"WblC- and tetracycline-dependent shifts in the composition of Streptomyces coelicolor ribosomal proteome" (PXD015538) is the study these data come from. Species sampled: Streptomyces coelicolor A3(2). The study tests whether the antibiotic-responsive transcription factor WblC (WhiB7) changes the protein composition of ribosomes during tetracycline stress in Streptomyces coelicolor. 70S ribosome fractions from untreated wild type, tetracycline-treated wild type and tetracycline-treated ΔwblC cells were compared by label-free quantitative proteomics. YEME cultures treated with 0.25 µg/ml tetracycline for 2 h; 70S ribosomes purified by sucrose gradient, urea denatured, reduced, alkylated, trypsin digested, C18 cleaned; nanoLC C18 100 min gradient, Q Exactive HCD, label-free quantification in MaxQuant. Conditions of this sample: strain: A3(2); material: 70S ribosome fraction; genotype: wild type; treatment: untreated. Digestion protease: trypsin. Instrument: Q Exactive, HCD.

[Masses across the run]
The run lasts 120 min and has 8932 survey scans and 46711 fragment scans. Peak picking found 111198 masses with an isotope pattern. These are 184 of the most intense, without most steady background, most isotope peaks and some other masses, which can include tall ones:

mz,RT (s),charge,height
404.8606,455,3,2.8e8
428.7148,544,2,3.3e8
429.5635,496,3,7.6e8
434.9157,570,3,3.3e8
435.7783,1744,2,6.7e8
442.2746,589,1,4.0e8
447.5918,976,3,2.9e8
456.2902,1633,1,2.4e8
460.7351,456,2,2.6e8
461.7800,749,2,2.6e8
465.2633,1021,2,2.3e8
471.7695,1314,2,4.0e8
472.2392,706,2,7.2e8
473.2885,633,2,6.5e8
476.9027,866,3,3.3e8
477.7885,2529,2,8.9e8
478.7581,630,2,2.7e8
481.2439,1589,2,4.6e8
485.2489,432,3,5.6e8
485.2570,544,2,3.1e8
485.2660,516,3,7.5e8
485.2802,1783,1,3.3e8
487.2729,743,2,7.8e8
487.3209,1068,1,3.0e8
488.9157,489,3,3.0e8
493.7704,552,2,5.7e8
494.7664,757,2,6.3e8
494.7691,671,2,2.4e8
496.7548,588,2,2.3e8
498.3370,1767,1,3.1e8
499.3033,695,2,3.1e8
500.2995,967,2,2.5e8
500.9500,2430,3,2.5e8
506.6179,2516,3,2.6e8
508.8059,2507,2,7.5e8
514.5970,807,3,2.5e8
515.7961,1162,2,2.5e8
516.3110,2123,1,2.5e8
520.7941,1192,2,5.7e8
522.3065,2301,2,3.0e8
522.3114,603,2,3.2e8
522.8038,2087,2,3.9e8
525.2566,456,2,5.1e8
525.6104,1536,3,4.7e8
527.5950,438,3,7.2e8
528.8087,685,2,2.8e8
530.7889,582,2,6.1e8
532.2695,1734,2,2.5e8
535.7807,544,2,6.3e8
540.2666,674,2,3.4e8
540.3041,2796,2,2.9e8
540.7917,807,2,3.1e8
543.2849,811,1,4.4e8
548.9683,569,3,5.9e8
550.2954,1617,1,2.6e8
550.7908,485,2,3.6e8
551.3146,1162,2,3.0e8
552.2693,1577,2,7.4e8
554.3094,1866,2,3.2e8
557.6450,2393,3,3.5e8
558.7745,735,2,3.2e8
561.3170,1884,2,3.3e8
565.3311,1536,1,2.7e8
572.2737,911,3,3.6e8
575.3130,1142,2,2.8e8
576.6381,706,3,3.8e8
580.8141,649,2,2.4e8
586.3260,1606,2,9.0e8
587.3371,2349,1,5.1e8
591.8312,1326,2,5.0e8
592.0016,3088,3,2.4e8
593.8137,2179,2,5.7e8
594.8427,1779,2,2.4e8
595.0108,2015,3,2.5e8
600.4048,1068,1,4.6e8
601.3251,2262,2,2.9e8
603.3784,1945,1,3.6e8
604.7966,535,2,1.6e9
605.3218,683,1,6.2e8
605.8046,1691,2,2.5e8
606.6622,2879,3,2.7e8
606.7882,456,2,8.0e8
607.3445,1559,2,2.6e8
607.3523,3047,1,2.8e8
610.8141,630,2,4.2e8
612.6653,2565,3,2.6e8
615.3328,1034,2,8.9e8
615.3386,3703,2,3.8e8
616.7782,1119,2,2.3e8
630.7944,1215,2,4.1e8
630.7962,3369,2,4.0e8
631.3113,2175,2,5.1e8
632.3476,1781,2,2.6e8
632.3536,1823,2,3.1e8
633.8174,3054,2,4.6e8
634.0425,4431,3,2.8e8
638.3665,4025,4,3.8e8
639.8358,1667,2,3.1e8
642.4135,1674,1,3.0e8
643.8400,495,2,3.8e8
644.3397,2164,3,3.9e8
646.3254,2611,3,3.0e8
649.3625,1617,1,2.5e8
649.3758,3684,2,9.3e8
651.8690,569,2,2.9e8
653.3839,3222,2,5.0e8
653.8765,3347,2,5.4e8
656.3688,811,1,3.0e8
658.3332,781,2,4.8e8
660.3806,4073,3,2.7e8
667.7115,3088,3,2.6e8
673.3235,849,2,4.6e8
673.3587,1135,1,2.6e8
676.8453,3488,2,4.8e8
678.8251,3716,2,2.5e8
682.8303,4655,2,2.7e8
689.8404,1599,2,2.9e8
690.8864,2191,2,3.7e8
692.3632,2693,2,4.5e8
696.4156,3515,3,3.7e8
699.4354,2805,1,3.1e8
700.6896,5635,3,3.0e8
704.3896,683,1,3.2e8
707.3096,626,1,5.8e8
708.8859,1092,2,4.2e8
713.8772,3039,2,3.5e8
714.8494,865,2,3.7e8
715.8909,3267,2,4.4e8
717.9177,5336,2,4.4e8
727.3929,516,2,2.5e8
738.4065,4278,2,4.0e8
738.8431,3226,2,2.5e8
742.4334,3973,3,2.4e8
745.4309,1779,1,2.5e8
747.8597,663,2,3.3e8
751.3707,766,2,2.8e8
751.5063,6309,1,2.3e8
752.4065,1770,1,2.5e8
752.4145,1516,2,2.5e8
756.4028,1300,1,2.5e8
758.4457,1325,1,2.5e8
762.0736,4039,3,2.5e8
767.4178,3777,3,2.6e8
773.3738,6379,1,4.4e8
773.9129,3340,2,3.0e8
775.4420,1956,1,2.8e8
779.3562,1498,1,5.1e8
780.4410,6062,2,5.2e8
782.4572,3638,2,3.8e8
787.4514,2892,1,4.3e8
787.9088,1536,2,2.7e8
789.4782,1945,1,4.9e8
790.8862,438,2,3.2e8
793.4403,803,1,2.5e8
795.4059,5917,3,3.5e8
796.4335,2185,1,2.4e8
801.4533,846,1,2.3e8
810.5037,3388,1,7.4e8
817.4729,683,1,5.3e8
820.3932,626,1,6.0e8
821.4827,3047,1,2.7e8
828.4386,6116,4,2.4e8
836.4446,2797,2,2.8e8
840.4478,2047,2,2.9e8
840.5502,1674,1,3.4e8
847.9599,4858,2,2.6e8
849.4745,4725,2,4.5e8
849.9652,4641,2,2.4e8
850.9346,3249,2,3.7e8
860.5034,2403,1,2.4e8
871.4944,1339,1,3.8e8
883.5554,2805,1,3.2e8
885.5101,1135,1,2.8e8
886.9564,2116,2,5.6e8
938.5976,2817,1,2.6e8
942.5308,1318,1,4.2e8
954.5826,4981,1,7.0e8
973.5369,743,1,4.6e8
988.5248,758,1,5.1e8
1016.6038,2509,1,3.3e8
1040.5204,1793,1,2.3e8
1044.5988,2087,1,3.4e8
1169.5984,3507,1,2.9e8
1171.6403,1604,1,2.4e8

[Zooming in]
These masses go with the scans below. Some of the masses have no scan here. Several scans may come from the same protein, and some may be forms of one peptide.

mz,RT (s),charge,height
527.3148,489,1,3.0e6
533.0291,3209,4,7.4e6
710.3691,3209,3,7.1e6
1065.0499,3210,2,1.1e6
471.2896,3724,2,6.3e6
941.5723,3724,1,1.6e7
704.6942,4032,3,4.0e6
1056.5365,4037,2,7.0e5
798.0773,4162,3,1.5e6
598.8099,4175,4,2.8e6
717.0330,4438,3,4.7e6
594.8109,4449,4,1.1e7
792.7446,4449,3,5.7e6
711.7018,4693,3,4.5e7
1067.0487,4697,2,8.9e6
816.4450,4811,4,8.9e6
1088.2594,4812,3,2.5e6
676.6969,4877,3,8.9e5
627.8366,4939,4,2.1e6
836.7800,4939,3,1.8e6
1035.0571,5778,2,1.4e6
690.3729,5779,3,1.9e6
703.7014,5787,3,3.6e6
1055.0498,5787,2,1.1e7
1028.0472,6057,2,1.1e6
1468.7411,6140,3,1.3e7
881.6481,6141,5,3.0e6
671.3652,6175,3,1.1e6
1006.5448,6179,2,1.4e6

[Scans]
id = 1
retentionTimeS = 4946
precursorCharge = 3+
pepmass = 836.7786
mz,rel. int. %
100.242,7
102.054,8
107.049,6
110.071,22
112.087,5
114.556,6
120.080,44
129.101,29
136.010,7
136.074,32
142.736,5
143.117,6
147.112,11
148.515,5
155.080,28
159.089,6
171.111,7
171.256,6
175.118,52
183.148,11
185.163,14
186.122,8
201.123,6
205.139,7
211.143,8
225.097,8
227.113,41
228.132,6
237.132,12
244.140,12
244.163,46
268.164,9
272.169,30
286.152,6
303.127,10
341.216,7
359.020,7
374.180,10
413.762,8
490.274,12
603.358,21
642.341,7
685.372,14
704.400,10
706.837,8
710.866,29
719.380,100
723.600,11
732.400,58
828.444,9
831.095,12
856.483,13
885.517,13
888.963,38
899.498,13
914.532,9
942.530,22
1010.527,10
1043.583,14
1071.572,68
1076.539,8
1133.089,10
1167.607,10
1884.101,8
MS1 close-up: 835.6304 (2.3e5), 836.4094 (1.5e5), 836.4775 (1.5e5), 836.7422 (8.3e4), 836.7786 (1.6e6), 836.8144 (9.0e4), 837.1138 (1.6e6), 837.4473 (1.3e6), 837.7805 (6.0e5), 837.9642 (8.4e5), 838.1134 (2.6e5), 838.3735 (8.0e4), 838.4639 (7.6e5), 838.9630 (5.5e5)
Top hit: SRFVIEPLEPGFGYTLGNSLRR
Estimated probability: 0.90
Close rivals: none in contention
Interpreted peaks: imm. E (102.054), imm. R-NH3 (112.087), imm. F (120.080), imm. Y (136.074), LG-CO internal (143.117), PG internal (155.080), LG internal (171.111), y1 (175.118), PL-CO internal (183.148), SL internal (201.123), PL internal (211.143), b2-NH3 (227.113), b4-NH3(2+) (237.132), b2 (244.140), b3-NH3 (374.180), b4 (490.274), b5 (603.358), y11(2+) (642.341), y6-NH3 (685.372), a6 (704.400), y13-NH3(2+) (710.866), y13(2+) (719.380), b6 (732.400), precursor-NH3(3+) (831.095), y16(2+) (888.963), y8-NH3 (899.498), b8 (942.530), a9 (1043.583), b9 (1071.572), y20(2+) (1133.089), b21(2+) (1167.607)

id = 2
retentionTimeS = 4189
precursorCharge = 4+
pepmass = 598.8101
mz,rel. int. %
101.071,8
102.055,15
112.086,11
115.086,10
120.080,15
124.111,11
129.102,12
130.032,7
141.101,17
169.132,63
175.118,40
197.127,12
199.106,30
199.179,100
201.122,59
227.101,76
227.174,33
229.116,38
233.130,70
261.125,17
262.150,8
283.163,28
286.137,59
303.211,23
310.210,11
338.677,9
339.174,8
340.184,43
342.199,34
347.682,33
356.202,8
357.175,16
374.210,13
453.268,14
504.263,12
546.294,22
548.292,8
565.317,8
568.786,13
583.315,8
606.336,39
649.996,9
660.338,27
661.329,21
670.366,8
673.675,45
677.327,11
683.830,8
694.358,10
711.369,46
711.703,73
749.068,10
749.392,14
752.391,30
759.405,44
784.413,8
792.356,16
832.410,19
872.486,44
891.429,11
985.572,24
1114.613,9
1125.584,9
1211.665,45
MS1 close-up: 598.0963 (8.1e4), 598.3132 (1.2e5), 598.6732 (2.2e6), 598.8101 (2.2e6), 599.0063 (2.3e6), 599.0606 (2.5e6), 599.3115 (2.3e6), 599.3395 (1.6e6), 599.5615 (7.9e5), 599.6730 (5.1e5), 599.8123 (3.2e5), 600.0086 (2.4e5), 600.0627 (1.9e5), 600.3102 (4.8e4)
Top hit: M[+15.9949]LIAQRPSLTEEVVDEFRSR
Estimated probability: 0.99
Close rivals: none in contention
Interpreted peaks: imm. Q (101.071), imm. E (102.055), imm. R-NH3 (112.086), imm. F (120.080), y1 (175.118), b2-CH4SO (197.127), a2 (233.130), b2 (261.125), y2 (262.150), y4(2+) (283.163), b3-CH4SO (310.210), y5-H2O(2+) (338.677), y5-NH3(2+) (339.174), y5(2+) (347.682), b3-H2O (356.202), b3 (374.210), y8(2+) (504.263), y4-NH3 (548.292), y4 (565.317), y9(2+) (568.786), y16(3+) (649.996), y17(3+) (673.675), y5-NH3 (677.327), y11(2+) (683.830), y5 (694.358), y18(3+) (711.369), y18(3+) M+1 (711.703), y19(3+) (749.068), y6-NH3 (792.356), y14(2+) (832.410), y7-NH3 (891.429)
Probably mixed in: LLDLGAPEIIVNNEKR [z=3] - b2 (227.174), y2 (303.211), b3 (342.199), y4 (546.294), y5 (660.338), y6 (759.405), y7 (872.486), y8 (985.572), y9 (1114.613), y10 (1211.665)

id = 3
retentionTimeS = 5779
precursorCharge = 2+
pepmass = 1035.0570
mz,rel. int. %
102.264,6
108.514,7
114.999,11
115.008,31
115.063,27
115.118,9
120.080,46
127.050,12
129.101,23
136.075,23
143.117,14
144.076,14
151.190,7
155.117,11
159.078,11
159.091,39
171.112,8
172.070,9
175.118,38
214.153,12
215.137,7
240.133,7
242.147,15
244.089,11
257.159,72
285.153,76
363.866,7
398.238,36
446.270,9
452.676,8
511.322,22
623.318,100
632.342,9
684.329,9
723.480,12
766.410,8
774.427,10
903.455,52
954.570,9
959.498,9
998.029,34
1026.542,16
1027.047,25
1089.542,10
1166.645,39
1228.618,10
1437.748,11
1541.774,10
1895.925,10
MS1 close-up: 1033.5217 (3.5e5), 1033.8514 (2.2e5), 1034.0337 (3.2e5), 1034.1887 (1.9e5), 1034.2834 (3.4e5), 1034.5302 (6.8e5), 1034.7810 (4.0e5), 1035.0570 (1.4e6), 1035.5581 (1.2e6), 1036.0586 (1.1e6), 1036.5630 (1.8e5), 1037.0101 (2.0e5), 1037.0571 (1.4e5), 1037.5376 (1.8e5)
Top hit: [+57.0215]-NLLLVVDRADEAAWLSAR
Estimated probability: 0.90
Close rivals: none in contention
Interpreted peaks: a1 (144.076), SA internal (159.078), imm. W (159.091), b1 (172.070), y1 (175.118), a2 (257.159), b2 (285.153), b3 (398.238), y4 (446.270), b4 (511.322), y11(2+) (623.318), y5 (632.342), y7 (774.427), y8 (903.455), precursor-NH3(2+) (1026.542), precursor-NH3(2+) M+1 (1027.047), y10 (1089.542), b10 (1166.645), y11-NH3 (1228.618), b13 (1437.748), y14-NH3 (1541.774)

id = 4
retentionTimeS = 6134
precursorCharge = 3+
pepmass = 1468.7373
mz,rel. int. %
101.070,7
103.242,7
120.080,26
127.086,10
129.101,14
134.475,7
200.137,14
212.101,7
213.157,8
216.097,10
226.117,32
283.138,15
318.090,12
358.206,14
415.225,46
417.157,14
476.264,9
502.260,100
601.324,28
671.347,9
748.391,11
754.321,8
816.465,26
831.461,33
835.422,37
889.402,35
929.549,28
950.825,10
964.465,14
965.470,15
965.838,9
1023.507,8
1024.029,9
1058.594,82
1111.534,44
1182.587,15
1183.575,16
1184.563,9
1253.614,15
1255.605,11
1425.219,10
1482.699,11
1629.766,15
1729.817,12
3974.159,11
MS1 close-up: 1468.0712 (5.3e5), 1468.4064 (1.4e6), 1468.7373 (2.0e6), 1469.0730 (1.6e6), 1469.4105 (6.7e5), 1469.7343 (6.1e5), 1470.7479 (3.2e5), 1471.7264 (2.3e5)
Top hit: NLPQIHILEPGQLN[+0.9840]TYDVLVSDDVVFTQAAFESFVSGPNK at M+1
Estimated probability: 0.45
Close rivals: NLPQIHILEPGQLNTYDVLVSDDVVFTQAAFESFVSGPNK at M+2 (prob. 0.25); NLPQIHILEPGQ[+0.9840]LNTYDVLVSDDVVFTQAAFESFVSGPNK at M+1 (prob. 0.20)
The 1 Da shift has two readings: isotope or deamidation.
Interpreted peaks (top candidate): imm. Q (101.070), imm. F (120.080), y1-H2O (129.101), a2 (200.137), PN internal (212.101), VL internal (213.157), PQ internal (226.117), PGQ internal (283.138), SDD internal (318.090), y3 (358.206), y4 (415.225), VSDD internal (417.157), y5 (502.260), y6 (601.324), y7 (748.391), b7 (816.465), y8 (835.422), b8 (929.549), y9 (964.465), b17-H2O(2+) (965.470), b18(2+) (1024.029), b9 (1058.594), y10 (1111.534), y11 (1182.587), y12 (1253.614), y14 (1482.699), y15 (1629.766)

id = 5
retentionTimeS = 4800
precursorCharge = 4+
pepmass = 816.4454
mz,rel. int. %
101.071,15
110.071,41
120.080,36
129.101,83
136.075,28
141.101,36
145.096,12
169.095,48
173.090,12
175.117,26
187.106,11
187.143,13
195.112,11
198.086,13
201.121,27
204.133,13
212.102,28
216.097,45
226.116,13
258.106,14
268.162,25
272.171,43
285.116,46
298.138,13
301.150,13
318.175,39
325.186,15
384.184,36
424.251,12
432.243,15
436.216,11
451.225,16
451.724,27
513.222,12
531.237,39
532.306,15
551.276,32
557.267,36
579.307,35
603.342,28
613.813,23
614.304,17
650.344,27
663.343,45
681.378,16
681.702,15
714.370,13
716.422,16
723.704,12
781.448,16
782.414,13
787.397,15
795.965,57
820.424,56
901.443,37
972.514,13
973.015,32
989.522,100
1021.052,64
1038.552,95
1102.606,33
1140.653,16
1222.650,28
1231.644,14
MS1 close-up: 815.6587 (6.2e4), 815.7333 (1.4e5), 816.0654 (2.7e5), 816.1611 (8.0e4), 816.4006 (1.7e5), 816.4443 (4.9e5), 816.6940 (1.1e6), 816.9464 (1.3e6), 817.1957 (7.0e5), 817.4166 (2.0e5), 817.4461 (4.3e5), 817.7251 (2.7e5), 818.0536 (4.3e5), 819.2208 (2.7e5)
Top hit: KQGPGLVTAADIAPPAGVEVHNPDLVLATLNGK
Estimated probability: 0.90
Close rivals: none in contention
Interpreted peaks: imm. Q (101.071), imm. H (110.071), b2-H2O(2+) (120.080), y1-H2O (129.101), y2-NH3 (187.106), y2 (204.133), GPG internal (212.102), b5-NH3(2+) (226.116), AAD internal (258.106), PGL internal (268.162), y3-NH3 (301.150), y3 (318.175), GPGL internal (325.186), b5-NH3 (451.225), y5 (532.306), PPAGVE internal (551.276), y6 (603.342), y7 (716.422), b8 (781.448), y20(2+) (1021.052), b11 (1038.552), y11 (1140.653)

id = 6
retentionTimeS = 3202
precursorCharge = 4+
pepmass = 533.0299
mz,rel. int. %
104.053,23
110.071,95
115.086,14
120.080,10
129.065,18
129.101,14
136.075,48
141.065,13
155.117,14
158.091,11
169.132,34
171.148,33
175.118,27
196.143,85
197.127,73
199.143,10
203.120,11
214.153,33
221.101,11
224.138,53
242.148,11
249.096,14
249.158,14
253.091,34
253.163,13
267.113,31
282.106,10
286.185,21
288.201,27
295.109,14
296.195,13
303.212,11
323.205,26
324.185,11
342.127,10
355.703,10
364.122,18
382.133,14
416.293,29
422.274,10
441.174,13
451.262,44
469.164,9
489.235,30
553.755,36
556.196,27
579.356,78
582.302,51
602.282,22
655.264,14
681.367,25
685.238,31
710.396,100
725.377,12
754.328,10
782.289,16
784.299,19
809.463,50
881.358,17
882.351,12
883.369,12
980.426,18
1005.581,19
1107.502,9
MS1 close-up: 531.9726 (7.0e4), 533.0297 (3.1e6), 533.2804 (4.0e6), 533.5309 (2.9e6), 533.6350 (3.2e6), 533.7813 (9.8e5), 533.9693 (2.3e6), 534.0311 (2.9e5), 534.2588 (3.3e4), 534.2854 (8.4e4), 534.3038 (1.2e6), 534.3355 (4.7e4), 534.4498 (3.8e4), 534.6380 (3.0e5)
Top hit: QLVVSSEHDEPVVMYLRK
Estimated probability: 0.90
Close rivals: none in contention
Interpreted peaks: imm. M (104.053), imm. H (110.071), y1-H2O (129.101), imm. Y (136.075), PV-CO internal (169.132), VV-CO internal (171.148), PV internal (197.127), VV internal (199.143), a2 (214.153), b2-H2O (224.138), b2 (242.148), HD internal (253.091), MY-CO internal (267.113), y2-NH3 (286.185), MY internal (295.109), PVV internal (296.195), y2 (303.212), b3-H2O (323.205), b3-NH3 (324.185), DEP internal (342.127), y5(2+) (355.703), EHD-H2O internal (364.122), EHD internal (382.133), y3 (416.293), b4-H2O (422.274), SEHD internal (469.164), b9-H2O(2+) (489.235), b10-H2O(2+) (553.755), y4 (579.356), b11-H2O(2+) (602.282), y5 (710.396), b7-H2O (725.377), y6 (809.463), y8 (1005.581)

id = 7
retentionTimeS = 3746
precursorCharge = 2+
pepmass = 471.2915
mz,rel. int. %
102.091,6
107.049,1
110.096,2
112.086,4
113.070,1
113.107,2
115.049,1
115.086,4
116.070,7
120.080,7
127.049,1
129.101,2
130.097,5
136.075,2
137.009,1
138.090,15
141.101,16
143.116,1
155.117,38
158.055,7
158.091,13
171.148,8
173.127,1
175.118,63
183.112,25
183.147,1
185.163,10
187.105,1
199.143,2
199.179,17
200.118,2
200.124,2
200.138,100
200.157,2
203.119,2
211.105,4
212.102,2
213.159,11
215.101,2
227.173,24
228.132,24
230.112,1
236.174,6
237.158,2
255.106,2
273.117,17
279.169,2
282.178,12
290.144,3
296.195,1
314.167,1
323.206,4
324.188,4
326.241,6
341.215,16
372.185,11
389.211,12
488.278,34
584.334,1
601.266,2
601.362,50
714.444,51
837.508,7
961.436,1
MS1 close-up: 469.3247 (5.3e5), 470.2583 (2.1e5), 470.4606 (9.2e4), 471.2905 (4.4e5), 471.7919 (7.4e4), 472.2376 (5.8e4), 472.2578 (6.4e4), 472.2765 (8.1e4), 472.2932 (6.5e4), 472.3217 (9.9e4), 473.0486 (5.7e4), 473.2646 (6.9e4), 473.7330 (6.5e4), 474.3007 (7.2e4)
Top hit: NLLLVVDR
Estimated probability: 0.99
Close rivals: none in contention
Interpreted peaks: imm. R-NH3 (112.086), y1-NH3 (158.091), VV-CO internal (171.148), y1 (175.118), LV-CO internal (185.163), VD-CO internal (187.105), VV internal (199.143), LL-CO internal (199.179), a2 (200.138), b2-NH3 (211.105), LV internal (213.159), VD internal (215.101), LL internal (227.173), b2 (228.132), y2-NH3 (273.117), y2 (290.144), VVD internal (314.167), b3-H2O (323.206), b3-NH3 (324.188), LLV internal (326.241), b3 (341.215), y3-NH3 (372.185), y3 (389.211), y4 (488.278), y5-NH3 (584.334), y5 (601.362), y6 (714.444)

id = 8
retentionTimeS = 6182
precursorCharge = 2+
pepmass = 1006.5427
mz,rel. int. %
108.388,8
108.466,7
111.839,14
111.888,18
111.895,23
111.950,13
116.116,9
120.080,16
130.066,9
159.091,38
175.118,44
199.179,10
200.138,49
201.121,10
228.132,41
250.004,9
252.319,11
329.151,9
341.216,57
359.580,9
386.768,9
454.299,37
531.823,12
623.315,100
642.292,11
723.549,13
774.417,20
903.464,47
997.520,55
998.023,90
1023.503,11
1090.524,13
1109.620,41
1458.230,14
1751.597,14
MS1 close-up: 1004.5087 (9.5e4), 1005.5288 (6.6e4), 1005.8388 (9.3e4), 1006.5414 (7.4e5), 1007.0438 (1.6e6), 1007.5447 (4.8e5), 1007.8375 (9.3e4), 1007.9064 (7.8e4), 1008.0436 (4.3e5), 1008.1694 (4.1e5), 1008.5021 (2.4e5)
Against scan 3, this peptide measures about 57.03 Da lighter. Recurring here: that scan's y1, y7, y8 and y11(2+). Moved by the same mass: that scan's b2 to 228.132, b3 to 341.216, b4 to 454.299, b10 to 1109.620.
Top hit: NLLLVVDRADEAAWLSAR
Estimated probability: 0.90
Close rivals: none in contention
Interpreted peaks: imm. W (159.091), y1 (175.118), a2 (200.138), LS internal (201.121), b2 (228.132), b3 (341.216), b4 (454.299), y11(2+) (623.315), y7 (774.417), y8 (903.464), precursor-NH3(2+) (998.023), b10 (1109.620)

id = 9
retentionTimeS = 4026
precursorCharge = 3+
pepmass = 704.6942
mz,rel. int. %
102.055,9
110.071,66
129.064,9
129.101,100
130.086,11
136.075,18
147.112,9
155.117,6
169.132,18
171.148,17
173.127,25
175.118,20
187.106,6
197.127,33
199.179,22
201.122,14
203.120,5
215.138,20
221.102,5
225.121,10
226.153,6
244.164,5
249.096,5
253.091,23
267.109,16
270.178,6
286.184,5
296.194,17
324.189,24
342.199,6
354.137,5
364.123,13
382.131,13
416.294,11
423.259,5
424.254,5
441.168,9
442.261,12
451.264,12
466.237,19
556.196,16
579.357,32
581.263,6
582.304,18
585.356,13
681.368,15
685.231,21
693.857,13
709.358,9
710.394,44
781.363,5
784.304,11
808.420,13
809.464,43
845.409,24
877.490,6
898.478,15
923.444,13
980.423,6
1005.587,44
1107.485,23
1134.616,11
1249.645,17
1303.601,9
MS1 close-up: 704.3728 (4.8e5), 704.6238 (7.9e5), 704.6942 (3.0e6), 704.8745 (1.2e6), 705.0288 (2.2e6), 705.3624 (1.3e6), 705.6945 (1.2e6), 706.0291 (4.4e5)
Compared with scan 6, this peptide measures about 17.03 Da lighter. Recurring here: scan 6's y3, y4, y5, y6 and y8. Shifted by that mass: that scan's b2 to 225.121.
Top hit: [-17.0265]-QLVVSSEHDEPVVMYLRK
Estimated probability: 0.99
Close rivals: none in contention
Interpreted peaks: imm. E (102.055), imm. H (110.071), y1-H2O (129.101), y1-NH3 (130.086), imm. Y (136.075), y1 (147.112), VS internal (187.106), a2 (197.127), b2 (225.121), HD internal (253.091), y2-NH3 (286.184), a3 (296.194), b3 (324.189), SEH internal (354.137), EHD-H2O internal (364.123), EHD internal (382.131), y3 (416.294), b4 (423.259), SSEH internal (441.168), y4 (579.357), y11(2+) (693.857), y5 (710.394), y6 (809.464), y14(2+) (845.409), y8 (1005.587), b10 (1107.485), y9 (1134.616), y10 (1249.645), b12 (1303.601)
Probably mixed in: MKIILTHEVSGLGAAGDVVDVKDGYAR [z=4] - y1 (175.118), y4 (466.237), y5 (581.263), y6 (709.358), y7 (808.420), y8 (923.444)

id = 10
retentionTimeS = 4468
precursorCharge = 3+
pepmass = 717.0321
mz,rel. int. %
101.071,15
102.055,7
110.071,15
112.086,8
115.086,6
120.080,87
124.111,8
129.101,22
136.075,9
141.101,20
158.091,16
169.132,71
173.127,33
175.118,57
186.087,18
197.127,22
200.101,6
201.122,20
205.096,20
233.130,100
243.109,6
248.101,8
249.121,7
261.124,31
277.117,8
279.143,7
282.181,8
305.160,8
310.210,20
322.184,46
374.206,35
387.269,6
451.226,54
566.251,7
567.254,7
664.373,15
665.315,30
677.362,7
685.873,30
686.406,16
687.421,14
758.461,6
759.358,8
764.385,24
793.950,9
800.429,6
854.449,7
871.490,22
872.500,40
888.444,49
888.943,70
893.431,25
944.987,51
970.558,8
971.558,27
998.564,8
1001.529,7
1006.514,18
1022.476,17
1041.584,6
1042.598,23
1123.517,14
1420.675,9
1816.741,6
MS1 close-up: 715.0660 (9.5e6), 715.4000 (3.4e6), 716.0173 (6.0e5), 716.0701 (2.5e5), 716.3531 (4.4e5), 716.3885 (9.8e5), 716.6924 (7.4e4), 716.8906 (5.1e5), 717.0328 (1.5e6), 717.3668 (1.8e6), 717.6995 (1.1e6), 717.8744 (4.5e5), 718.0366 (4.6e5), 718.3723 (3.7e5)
Compared with scan 2, the neutral mass is about 243.14 Da lighter. The peaks in common include that scan's b2, b3 and y1. Moved by the same mass: scan 2's y4 to 322.184 (y2 here), y5 to 451.226 (y3 here).
Top hit: M[+15.9949]LIAQRPSLTEEVVDEFR
Estimated probability: 0.99
Close rivals: none in contention
Interpreted peaks: imm. Q (101.071), imm. E (102.055), imm. R-NH3 (112.086), imm. F (120.080), y1-NH3 (158.091), SL-CO internal (173.127), y1 (175.118), b2-CH4SO (197.127), AQ internal (200.101), SL internal (201.122), a2 (233.130), EF-CO internal (249.121), b2 (261.124), EF internal (277.117), y2-NH3 (305.160), b3-CH4SO (310.210), y2 (322.184), b3 (374.206), y3 (451.226), y4 (566.251), y5 (665.315), y6 (764.385), y15(2+) (888.444), y15(2+) M+1 (888.943), y7 (893.431), y16(2+) (944.987), y17(2+) (1001.529), y8 (1022.476), y9 (1123.517), y12 (1420.675)

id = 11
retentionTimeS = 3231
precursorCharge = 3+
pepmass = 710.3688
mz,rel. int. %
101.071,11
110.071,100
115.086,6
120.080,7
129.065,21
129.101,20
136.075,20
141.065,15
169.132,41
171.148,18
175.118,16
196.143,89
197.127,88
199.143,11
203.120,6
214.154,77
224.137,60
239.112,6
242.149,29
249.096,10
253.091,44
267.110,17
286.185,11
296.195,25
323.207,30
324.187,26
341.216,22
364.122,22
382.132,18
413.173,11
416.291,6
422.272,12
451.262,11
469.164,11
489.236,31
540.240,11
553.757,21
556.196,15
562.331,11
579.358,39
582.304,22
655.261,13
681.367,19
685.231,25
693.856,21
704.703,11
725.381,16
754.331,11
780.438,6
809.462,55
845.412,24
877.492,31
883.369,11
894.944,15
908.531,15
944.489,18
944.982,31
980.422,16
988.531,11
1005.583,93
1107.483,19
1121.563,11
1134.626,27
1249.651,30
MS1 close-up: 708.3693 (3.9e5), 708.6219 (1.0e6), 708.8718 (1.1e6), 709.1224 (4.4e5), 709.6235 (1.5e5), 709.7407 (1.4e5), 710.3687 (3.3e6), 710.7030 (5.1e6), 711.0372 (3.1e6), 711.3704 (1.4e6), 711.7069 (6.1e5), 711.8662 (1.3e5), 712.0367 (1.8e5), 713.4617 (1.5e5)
The same neutral mass as scan 6, in a different charge state and at about the same time. Shared peaks include scan 6's b2, y3, y4, y6 and y8.
Top hit: QLVVSSEHDEPVVMYLRK
Estimated probability: 0.99
Close rivals: none in contention
Interpreted peaks: a1 (101.071), imm. H (110.071), y1-H2O (129.101), imm. Y (136.075), PV-CO internal (169.132), VV-CO internal (171.148), PV internal (197.127), VV internal (199.143), a2 (214.154), b2-H2O (224.137), b2 (242.149), HD internal (253.091), y2-NH3 (286.185), PVV internal (296.195), b3-H2O (323.207), b3-NH3 (324.187), b3 (341.216), EHD-H2O internal (364.122), EHD internal (382.132), y3 (416.291), b4-H2O (422.272), SEHD internal (469.164), b9-H2O(2+) (489.236), b10-H2O(2+) (553.757), y4-NH3 (562.331), y4 (579.358), y11(2+) (693.856), b7-H2O (725.381), y6 (809.462), y14(2+) (845.412), y15(2+) (894.944), y7 (908.531), y16(2+) (944.489), y16(2+) M+1 (944.982), y8 (1005.583), b10-NH3 (1107.483), y9 (1134.626), y10 (1249.651)

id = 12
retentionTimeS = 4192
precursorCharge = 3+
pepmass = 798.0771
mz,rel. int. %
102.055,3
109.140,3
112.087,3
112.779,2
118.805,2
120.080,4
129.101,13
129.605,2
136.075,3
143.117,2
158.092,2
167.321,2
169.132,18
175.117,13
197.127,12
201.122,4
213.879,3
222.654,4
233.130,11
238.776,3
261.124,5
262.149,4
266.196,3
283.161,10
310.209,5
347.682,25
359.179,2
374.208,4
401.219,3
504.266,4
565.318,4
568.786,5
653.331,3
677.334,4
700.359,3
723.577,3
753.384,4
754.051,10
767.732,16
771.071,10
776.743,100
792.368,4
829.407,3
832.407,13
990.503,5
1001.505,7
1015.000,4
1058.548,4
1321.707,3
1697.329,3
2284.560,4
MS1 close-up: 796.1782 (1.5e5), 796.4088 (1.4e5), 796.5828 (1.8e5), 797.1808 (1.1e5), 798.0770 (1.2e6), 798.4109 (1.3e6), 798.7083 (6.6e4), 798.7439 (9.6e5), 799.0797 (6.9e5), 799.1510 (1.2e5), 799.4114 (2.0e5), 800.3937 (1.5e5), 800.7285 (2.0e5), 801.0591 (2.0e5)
The same neutral mass as scan 2, at another charge and at about the same time. Shared peaks include scan 2's y1, y2, y4, y4(2+), y5(2+), y8(2+), y9(2+) and y14(2+).
Top hit: M[+15.9949]LIAQRPSLTEEVVDEFRSR
Estimated probability: 0.90
Close rivals: none in contention
Interpreted peaks: imm. E (102.055), imm. R-NH3 (112.087), imm. F (120.080), y1-NH3 (158.092), y1 (175.117), b2-CH4SO (197.127), a2 (233.130), b2 (261.124), y2 (262.149), y4(2+) (283.161), b3-CH4SO (310.209), y5(2+) (347.682), b3 (374.208), y3-NH3 (401.219), y8(2+) (504.266), y4 (565.318), y9(2+) (568.786), y5-NH3 (677.334), precursor-CH4SO(3+) (776.743), y14(2+) (832.407), y8-NH3 (990.503), y17-NH3(2+) (1001.505), b12-CH4SO (1321.707)

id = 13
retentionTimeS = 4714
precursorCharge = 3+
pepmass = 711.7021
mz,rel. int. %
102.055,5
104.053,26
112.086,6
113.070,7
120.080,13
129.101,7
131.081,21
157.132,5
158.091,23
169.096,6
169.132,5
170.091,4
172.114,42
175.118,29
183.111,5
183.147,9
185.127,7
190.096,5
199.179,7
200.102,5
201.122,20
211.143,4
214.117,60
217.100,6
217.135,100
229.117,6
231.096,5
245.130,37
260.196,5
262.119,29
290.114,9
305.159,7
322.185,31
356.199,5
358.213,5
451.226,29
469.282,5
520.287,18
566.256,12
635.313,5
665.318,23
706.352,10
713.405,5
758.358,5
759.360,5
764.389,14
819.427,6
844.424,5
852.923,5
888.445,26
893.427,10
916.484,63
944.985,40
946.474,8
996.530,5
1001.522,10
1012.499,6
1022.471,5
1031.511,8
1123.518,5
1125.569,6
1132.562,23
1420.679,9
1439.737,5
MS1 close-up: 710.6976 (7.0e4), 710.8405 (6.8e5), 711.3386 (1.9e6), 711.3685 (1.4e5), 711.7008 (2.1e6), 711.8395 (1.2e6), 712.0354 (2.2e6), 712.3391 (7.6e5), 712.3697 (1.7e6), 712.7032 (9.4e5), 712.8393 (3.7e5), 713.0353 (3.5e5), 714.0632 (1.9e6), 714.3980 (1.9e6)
Against scan 10, the neutral mass is about 15.99 Da lighter. The peaks in common include that scan's y6, y7, y8, y9, y12, y15(2+), y16(2+) and y17(2+). Moved by the same mass: that scan's b2 to 245.130, b3 to 358.213.
Top hit: MLIAQRPSLTEEVVDEFR
Estimated probability: 0.99
Close rivals: none in contention
Interpreted peaks: imm. E (102.055), imm. M (104.053), imm. R-NH3 (112.086), imm. F (120.080), IA-CO internal (157.132), y1-NH3 (158.091), y1 (175.118), SL-H2O internal (183.111), IA internal (185.127), AQ internal (200.102), SL internal (201.122), a2 (217.135), EV internal (229.117), TE internal (231.096), b2 (245.130), y2-NH3 (305.159), y2 (322.185), AQR internal (356.199), b3 (358.213), y3 (451.226), IAQR internal (469.282), y4 (566.256), y5 (665.318), b6 (713.405), y6 (764.389), y14(2+) (852.923), y15(2+) (888.445), y7 (893.427), y16(2+) (944.985), y17(2+) (1001.522), y8 (1022.471), y9 (1123.518), y12 (1420.679)

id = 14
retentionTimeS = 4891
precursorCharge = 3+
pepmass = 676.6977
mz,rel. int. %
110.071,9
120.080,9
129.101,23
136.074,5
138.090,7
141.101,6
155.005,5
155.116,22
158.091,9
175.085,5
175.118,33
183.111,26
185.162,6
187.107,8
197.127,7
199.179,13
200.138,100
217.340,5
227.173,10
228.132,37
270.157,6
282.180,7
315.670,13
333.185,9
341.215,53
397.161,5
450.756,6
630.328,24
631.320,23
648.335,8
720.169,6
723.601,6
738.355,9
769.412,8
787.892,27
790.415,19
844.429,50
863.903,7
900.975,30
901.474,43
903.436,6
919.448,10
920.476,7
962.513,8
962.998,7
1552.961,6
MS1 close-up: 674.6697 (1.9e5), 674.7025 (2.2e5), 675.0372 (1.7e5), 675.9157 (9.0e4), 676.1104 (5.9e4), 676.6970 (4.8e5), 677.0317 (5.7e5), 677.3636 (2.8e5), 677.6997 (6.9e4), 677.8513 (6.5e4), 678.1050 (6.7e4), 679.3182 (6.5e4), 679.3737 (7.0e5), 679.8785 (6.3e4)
Compared with scan 8, this peptide measures about 16.00 Da heavier. Recurring here: that scan's b2, b3 and y1. Shifted by that mass, divided by the ion's charge: scan 8's y7 to 790.415, y8 to 919.448, y11(2+) to 631.320.
Top hit: NLLLVVDRADEAAW[+15.9949]LSAR
Estimated probability: 0.75
Close rivals: none in contention
Interpreted peaks: y1-NH3 (158.091), y1 (175.118), LL-CO internal (199.179), a2 (200.138), LL internal (227.173), b2 (228.132), y5-H2O(2+) (315.670), y3 (333.185), b3 (341.215), y5-H2O (630.328), y11(2+) (631.320), y5 (648.335), y13(2+) (738.355), y14(2+) (787.892), y7 (790.415), y15(2+) (844.429), y16(2+) (900.975), y16(2+) M+1 (901.474), y8 (919.448)

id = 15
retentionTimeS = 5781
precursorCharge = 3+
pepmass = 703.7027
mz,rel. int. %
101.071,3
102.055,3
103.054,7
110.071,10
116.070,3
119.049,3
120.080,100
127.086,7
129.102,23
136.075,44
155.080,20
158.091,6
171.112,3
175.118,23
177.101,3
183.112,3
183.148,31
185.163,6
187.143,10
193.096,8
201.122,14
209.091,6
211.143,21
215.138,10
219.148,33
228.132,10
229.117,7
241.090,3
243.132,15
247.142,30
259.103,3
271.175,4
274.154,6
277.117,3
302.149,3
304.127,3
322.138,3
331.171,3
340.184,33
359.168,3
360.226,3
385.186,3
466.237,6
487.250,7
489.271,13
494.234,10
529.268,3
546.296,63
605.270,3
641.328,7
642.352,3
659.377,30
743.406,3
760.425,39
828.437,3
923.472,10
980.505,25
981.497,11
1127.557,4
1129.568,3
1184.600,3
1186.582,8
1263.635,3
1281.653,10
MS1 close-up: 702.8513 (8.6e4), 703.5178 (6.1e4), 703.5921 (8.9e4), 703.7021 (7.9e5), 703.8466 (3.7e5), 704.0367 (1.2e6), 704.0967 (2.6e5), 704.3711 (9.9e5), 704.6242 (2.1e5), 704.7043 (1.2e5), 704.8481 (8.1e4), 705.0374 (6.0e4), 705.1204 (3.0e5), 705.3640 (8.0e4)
Top hit: FVIEPLEPGFGYTLGNSLR
Estimated probability: 0.99
Close rivals: none in contention
Interpreted peaks: imm. E (102.055), imm. F (120.080), PG-CO internal (127.086), imm. Y (136.075), PG internal (155.080), y1-NH3 (158.091), LG internal (171.112), y1 (175.118), SL-H2O internal (183.112), PL-CO internal (183.148), TL-CO internal (187.143), SL internal (201.122), PL internal (211.143), TL internal (215.138), a2 (219.148), GNS-H2O internal (241.090), IE internal (243.132), b2 (247.142), GNS internal (259.103), y2-NH3 (271.175), PGF internal (302.149), GYT-H2O internal (304.127), GYT internal (322.138), IEP internal (340.184), PGFG internal (359.168), b3 (360.226), b4 (489.271), y5-NH3 (529.268), y5 (546.296), y12(2+) (641.328), y6-NH3 (642.352), y6 (659.377), y7-NH3 (743.406), y7 (760.425), b7 (828.437), y17-NH3(2+) (923.472), y9 (980.505), y11 (1184.600), y12-H2O (1263.635), y12 (1281.653)

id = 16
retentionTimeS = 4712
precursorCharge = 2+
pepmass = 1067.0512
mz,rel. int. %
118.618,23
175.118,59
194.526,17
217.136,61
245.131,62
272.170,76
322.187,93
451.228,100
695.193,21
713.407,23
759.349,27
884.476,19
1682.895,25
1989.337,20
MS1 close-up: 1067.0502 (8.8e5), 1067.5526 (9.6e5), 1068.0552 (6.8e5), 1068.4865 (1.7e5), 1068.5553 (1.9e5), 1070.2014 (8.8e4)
Same neutral mass as scan 13, in a different charge state and at about the same time. Shared peaks include scan 13's b2, b6, y1, y2 and y3.
Top hit: MLIAQRPSLTEEVVDEFR
Estimated probability: 0.90
Close rivals: none in contention
Interpreted peaks: y1 (175.118), a2 (217.136), b2 (245.131), y2 (322.187), y3 (451.228), b6 (713.407), b15 (1682.895)

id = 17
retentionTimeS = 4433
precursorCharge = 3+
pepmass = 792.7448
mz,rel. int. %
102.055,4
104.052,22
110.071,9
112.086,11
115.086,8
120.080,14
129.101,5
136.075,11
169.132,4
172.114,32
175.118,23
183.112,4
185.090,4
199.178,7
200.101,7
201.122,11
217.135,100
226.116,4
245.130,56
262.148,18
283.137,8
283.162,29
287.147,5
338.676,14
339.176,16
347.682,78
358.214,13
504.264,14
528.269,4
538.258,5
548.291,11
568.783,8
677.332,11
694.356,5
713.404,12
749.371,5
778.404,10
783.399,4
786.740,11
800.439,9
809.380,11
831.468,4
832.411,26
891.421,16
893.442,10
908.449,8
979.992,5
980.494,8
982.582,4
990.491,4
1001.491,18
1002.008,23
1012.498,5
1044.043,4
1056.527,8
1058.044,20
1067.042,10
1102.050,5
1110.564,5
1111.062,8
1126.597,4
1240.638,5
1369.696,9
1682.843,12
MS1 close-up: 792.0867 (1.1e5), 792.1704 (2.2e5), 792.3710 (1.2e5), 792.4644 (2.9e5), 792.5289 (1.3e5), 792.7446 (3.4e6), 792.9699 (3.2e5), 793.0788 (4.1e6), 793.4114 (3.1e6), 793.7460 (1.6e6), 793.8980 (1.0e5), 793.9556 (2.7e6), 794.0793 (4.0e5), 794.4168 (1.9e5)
Compared with scan 12, this peptide measures about 16.00 Da lighter. The peaks in common include scan 12's y1, y2, y4(2+), y5(2+), y8(2+), y9(2+) and y14(2+). Moved by the same mass: scan 12's b2 to 245.130, b3 to 358.214.
Top hit: MLIAQRPSLTEEVVDEFRSR
Estimated probability: 0.99
Close rivals: none in contention
Interpreted peaks: imm. E (102.055), imm. M (104.052), imm. R-NH3 (112.086), imm. F (120.080), y1 (175.118), SL-H2O internal (183.112), PS internal (185.090), AQ internal (200.101), SL internal (201.122), a2 (217.135), b2 (245.130), y2 (262.148), y4(2+) (283.162), y5-H2O(2+) (338.676), y5(2+) (347.682), b3 (358.214), y8(2+) (504.264), y4-NH3 (548.291), y9(2+) (568.783), y5-NH3 (677.332), y5 (694.356), b6 (713.404), precursor-H2O(3+) (786.740), y6 (809.380), y14(2+) (832.411), y7-NH3 (891.421), y7 (908.449), b17(2+) (979.992), b17(2+) M+1 (980.494), y8-NH3 (990.491), y17-NH3(2+) (1001.491), b18(2+) (1058.044), b12 (1369.696)

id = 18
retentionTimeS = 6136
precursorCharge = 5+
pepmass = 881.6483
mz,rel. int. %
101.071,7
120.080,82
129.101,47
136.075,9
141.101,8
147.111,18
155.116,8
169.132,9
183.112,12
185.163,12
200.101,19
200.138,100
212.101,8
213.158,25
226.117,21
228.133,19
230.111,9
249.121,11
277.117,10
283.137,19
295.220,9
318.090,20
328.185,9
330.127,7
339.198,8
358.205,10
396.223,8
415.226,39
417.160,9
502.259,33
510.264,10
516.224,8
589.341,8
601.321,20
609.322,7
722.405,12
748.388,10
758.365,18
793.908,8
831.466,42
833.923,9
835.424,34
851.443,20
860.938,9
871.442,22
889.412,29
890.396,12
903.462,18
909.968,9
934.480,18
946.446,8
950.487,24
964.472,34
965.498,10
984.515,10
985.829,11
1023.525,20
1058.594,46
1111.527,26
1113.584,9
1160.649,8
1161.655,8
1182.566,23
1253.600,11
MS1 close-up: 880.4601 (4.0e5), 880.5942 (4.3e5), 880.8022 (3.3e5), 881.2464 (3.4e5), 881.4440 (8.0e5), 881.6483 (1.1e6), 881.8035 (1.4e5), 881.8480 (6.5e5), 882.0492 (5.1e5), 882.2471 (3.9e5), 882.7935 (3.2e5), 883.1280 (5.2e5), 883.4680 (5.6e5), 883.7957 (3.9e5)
Top hit: NLPQIHILEPGQLNTYDVLVSDDVVFTQAAFESFVSGPNK at M+2
Estimated probability: 0.90
Close rivals: none in contention
Interpreted peaks: imm. Q (101.071), imm. F (120.080), y1-H2O (129.101), imm. Y (136.075), y1 (147.111), VL-CO internal (185.163), QA internal (200.101), a2 (200.138), PN internal (212.101), VL internal (213.158), PQ internal (226.117), b2 (228.133), TQ internal (230.111), FT internal (249.121), FE internal (277.117), PGQ internal (283.137), SDD internal (318.090), DVL internal (328.185), DDV internal (330.127), LPQ internal (339.198), y3 (358.205), PGQL internal (396.223), y4 (415.226), VSDD internal (417.160), y5 (502.259), PGQLN internal (510.264), PQIHI internal (589.341), y6 (601.321), y7 (748.388), y8 (835.424), y9-H2O (946.446), y9 (964.472), b17-NH3(2+) (965.498), b18(2+) (1023.525), b9 (1058.594), y10 (1111.527), y11 (1182.566), y12 (1253.600)

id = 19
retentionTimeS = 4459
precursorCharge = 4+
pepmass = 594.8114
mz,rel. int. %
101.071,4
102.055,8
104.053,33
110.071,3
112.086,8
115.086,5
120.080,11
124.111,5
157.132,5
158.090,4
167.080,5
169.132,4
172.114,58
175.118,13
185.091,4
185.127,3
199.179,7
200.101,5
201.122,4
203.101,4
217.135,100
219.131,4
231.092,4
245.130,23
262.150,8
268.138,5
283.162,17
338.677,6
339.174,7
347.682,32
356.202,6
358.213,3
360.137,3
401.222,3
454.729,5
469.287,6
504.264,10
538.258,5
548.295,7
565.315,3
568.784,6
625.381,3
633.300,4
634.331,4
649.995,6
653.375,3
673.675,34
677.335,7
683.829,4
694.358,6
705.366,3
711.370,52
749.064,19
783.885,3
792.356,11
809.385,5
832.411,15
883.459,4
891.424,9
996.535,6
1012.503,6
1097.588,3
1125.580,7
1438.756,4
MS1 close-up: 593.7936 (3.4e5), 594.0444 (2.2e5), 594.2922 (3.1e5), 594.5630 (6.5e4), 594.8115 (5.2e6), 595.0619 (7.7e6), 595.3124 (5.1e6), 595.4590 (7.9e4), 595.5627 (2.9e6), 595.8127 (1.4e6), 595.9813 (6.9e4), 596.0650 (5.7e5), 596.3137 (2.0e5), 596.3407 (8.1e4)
The same neutral mass as scan 17, at another charge and at about the same time. The peaks in common include that scan's y2, y4(2+), y5, y5(2+), y6, y8(2+), y9(2+) and y14(2+).
Top hit: MLIAQRPSLTEEVVDEFRSR
Estimated probability: 0.99
Close rivals: none in contention
Interpreted peaks: imm. Q (101.071), imm. E (102.055), imm. M (104.053), imm. R-NH3 (112.086), imm. F (120.080), IA-CO internal (157.132), y1-NH3 (158.090), PS-H2O internal (167.080), y1 (175.118), PS internal (185.091), IA internal (185.127), AQ internal (200.101), SL internal (201.122), a2 (217.135), b2 (245.130), y2 (262.150), y4(2+) (283.162), y5-H2O(2+) (338.677), y5(2+) (347.682), AQR internal (356.202), b3 (358.213), TEE internal (360.137), y3-NH3 (401.222), y7(2+) (454.729), IAQR internal (469.287), y8(2+) (504.264), y4-NH3 (548.295), y4 (565.315), y9(2+) (568.784), y10(2+) (633.300), y16(3+) (649.995), y17(3+) (673.675), y5-NH3 (677.335), y11(2+) (683.829), y5 (694.358), y18(3+) (711.370), y19(3+) (749.064), y13(2+) (783.885), y6-NH3 (792.356), y6 (809.385), y14(2+) (832.411), y7-NH3 (891.424)

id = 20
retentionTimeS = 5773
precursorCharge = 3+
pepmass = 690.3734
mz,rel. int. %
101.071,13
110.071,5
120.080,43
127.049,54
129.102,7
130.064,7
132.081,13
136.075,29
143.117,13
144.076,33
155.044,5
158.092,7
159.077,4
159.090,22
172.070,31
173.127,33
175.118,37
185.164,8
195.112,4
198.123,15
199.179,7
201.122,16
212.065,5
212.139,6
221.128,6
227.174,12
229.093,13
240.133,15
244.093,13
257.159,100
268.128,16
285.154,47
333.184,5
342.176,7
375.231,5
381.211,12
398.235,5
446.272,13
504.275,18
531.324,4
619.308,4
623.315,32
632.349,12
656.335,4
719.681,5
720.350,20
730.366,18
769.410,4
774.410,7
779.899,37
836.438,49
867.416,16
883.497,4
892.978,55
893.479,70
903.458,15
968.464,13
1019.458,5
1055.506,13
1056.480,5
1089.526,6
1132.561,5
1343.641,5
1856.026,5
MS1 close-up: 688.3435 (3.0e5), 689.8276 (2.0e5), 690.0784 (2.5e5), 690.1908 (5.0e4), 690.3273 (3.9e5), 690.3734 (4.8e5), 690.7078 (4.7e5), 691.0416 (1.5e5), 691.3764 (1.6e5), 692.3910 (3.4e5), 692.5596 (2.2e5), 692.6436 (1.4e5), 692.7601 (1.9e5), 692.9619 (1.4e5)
Same neutral mass as scan 3, in a different charge state and at about the same time. Recurring here: scan 3's b3, y1, y4, y5, y7, y8, y10 and y11(2+).
Top hit: [+57.0215]-NLLLVVDRADEAAWLSAR
Estimated probability: 0.75
Close rivals: none in contention
Interpreted peaks: a1 (144.076), y1-NH3 (158.092), SA internal (159.077), imm. W (159.090), b1 (172.070), LS-CO internal (173.127), y1 (175.118), LL-CO internal (199.179), LS internal (201.122), LL internal (227.174), a2 (257.159), b2-NH3 (268.128), b2 (285.154), y3 (333.184), b3-NH3 (381.211), b3 (398.235), y4 (446.272), y11(2+) (623.315), y5 (632.349), y13(2+) (730.366), y7 (774.410), y14(2+) (779.899), y15(2+) (836.438), y16(2+) (892.978), y16(2+) M+1 (893.479), y8 (903.458), y10 (1089.526), y12-NH3 (1343.641)

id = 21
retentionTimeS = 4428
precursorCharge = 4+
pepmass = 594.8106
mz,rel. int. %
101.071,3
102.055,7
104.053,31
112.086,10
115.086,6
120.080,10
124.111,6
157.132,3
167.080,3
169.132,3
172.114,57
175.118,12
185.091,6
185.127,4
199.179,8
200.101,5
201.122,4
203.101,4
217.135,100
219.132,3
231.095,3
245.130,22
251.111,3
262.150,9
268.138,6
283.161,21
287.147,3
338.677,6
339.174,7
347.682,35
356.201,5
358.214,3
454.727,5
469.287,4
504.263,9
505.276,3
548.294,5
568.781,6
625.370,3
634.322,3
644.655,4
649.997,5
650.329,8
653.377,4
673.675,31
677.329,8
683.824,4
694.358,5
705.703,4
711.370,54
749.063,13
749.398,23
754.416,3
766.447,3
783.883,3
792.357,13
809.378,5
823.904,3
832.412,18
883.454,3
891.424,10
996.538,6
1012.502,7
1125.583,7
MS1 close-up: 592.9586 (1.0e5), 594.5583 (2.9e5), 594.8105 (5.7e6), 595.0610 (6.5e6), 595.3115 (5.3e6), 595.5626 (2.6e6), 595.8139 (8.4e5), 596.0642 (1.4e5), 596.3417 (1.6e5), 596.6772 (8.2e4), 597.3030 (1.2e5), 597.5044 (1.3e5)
Same neutral mass as scan 17, in a different charge state and at about the same time. Shared peaks include that scan's y2, y4(2+), y5, y5(2+), y6, y8(2+), y9(2+) and y14(2+).
Top hit: MLIAQRPSLTEEVVDEFRSR
Estimated probability: 0.99
Close rivals: none in contention
Interpreted peaks: imm. Q (101.071), imm. E (102.055), imm. M (104.053), imm. R-NH3 (112.086), imm. F (120.080), IA-CO internal (157.132), PS-H2O internal (167.080), y1 (175.118), PS internal (185.091), IA internal (185.127), AQ internal (200.101), SL internal (201.122), TE-CO internal (203.101), a2 (217.135), TE internal (231.095), b2 (245.130), y2 (262.150), y4(2+) (283.161), y5-H2O(2+) (338.677), y5(2+) (347.682), AQR internal (356.201), b3 (358.214), y7(2+) (454.727), IAQR internal (469.287), y8(2+) (504.263), y4-NH3 (548.294), y9(2+) (568.781), y16(3+) (649.997), y16(3+) M+1 (650.329), y17(3+) (673.675), y5-NH3 (677.329), y11(2+) (683.824), y5 (694.358), b18(3+) (705.703), y18(3+) (711.370), y19(3+) (749.063), y19(3+) M+1 (749.398), y13(2+) (783.883), y6-NH3 (792.357), y6 (809.378), y14-NH3(2+) (823.904), y14(2+) (832.412), y7-NH3 (891.424)

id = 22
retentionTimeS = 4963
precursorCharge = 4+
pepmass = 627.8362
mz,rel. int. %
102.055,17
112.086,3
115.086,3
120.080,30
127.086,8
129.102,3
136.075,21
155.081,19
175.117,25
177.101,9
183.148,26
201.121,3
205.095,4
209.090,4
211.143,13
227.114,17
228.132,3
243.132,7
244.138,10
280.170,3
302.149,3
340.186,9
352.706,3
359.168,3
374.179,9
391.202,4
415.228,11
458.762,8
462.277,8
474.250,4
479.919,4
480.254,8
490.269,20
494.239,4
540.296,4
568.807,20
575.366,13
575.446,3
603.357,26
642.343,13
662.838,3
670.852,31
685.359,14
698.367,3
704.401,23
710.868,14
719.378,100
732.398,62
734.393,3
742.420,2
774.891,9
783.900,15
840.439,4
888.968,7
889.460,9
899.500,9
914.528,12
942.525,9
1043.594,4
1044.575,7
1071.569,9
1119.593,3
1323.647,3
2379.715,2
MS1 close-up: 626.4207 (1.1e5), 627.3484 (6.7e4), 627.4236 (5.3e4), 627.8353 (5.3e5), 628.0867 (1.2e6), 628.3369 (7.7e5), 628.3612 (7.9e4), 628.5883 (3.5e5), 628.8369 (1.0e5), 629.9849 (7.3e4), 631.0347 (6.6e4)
Same neutral mass as scan 1, in a different charge state and at about the same time. Shared peaks include that scan's b5, b6, b8, b9, y1, y11(2+), y13(2+) and y16(2+).
Top hit: SRFVIEPLEPGFGYTLGNSLRR
Estimated probability: 0.99
Close rivals: none in contention
Interpreted peaks: imm. E (102.055), imm. R-NH3 (112.086), imm. F (120.080), PG-CO internal (127.086), imm. Y (136.075), PG internal (155.081), y1 (175.117), GF-CO internal (177.101), PL-CO internal (183.148), SL internal (201.121), GF internal (205.095), PL internal (211.143), b2-NH3 (227.114), IE internal (243.132), b2 (244.138), PGF internal (302.149), IEP internal (340.186), PGFG internal (359.168), b3-NH3 (374.179), b3 (391.202), b7(2+) (415.228), y8(2+) (458.762), a4 (462.277), y13(3+) (479.919), b4 (490.269), y9(2+) (540.296), y10(2+) (568.807), b5 (603.357), y11(2+) (642.343), y12(2+) (670.852), y6-NH3 (685.359), a6 (704.401), y13-NH3(2+) (710.868), y13(2+) (719.378), b6 (732.398), y14-H2O(2+) (774.891), y14(2+) (783.900), y15(2+) (840.439), y16(2+) (888.968), y8-NH3 (899.500), b8 (942.525), b9 (1071.569), y10-NH3 (1119.593)

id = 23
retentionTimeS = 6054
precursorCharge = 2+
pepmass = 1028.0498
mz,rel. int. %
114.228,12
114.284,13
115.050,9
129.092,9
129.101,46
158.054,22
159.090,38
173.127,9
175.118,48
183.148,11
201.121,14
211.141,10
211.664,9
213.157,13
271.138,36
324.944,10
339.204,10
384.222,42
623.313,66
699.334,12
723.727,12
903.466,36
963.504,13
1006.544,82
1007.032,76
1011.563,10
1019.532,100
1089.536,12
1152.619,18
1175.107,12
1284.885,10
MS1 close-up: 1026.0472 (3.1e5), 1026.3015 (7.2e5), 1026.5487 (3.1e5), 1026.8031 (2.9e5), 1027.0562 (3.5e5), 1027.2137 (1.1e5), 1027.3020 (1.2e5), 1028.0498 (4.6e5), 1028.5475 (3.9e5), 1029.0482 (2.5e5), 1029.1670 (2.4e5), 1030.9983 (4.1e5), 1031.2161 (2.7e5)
Top hit: [+43.0058]-NLLLVVDRADEAAWLSAR
Estimated probability: 0.40
Close rivals: none in contention
Interpreted peaks: b1 (158.054), imm. W (159.090), LS-CO internal (173.127), y1 (175.118), LS internal (201.121), LV internal (213.157), b2 (271.138), b3 (384.222), y11(2+) (623.313), y8 (903.466), precursor-NH3(2+) (1019.532), y10 (1089.536), b10 (1152.619)

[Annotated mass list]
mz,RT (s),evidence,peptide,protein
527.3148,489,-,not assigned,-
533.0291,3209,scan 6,QLVVSSEHDEPVVMYLRK,rpoA
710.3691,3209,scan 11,QLVVSSEHDEPVVMYLRK,rpoA
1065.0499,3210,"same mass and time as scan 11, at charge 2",QLVVSSEHDEPVVMYLRK,rpoA
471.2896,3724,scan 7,NLLLVVDR,rplD
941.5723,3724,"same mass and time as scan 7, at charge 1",NLLLVVDR,rplD
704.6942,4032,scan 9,[-17.0265]-QLVVSSEHDEPVVMYLRK,rpoA
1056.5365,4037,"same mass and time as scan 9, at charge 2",[-17.0265]-QLVVSSEHDEPVVMYLRK,rpoA
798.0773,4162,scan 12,M[+15.9949]LIAQRPSLTEEVVDEFRSR,rpoA
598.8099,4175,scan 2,M[+15.9949]LIAQRPSLTEEVVDEFRSR,rpoA
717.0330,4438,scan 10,M[+15.9949]LIAQRPSLTEEVVDEFR,rpoA
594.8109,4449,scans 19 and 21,MLIAQRPSLTEEVVDEFRSR,rpoA
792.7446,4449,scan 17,MLIAQRPSLTEEVVDEFRSR,rpoA
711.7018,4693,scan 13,MLIAQRPSLTEEVVDEFR,rpoA
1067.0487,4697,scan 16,MLIAQRPSLTEEVVDEFR,rpoA
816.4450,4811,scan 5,KQGPGLVTAADIAPPAGVEVHNPDLVLATLNGK,rpoA
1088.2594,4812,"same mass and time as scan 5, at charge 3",KQGPGLVTAADIAPPAGVEVHNPDLVLATLNGK,rpoA
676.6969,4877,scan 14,NLLLVVDRADEAAW[+15.9949]LSAR (uncertain),"rplD, if the peptide is right"
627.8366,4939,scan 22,SRFVIEPLEPGFGYTLGNSLRR,rpoA
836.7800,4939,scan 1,SRFVIEPLEPGFGYTLGNSLRR,rpoA
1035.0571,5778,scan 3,[+57.0215]-NLLLVVDRADEAAWLSAR,rplD
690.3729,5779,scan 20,[+57.0215]-NLLLVVDRADEAAWLSAR (uncertain),"rplD, if the peptide is right"
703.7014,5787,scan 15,FVIEPLEPGFGYTLGNSLR,rpoA
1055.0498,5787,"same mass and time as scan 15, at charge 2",FVIEPLEPGFGYTLGNSLR,rpoA
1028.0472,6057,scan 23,[+43.0058]-NLLLVVDRADEAAWLSAR (only a guess),"rplD, if the peptide is right"
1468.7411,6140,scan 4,NLPQIHILEPGQLN[+0.9840]TYDVLVSDDVVFTQAAFESFVSGPNK at M+1 (uncertain),rplD
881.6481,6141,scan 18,NLPQIHILEPGQLNTYDVLVSDDVVFTQAAFESFVSGPNK at M+2,rplD
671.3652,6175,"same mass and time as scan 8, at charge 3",NLLLVVDRADEAAWLSAR,rplD
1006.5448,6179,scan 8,NLLLVVDRADEAAWLSAR,rplD

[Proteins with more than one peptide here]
- Scans 1, 2, 5, 6, 9, 10, 11, 12, 13, 15, 16, 17, 19, 21 and 22: 6 peptides of DNA-directed RNA polymerase subunit alpha (rpoA, P60312). These scans cover residues 1-40 and 82-131 of its 340 residues.
- Scans 3, 4, 7, 8 and 18: 3 peptides of Large ribosomal subunit protein uL4 (rplD, Q9L0D9). These scans cover residues 153-210 of its 219 residues. Scans 14, 20 and 23 may belong here too.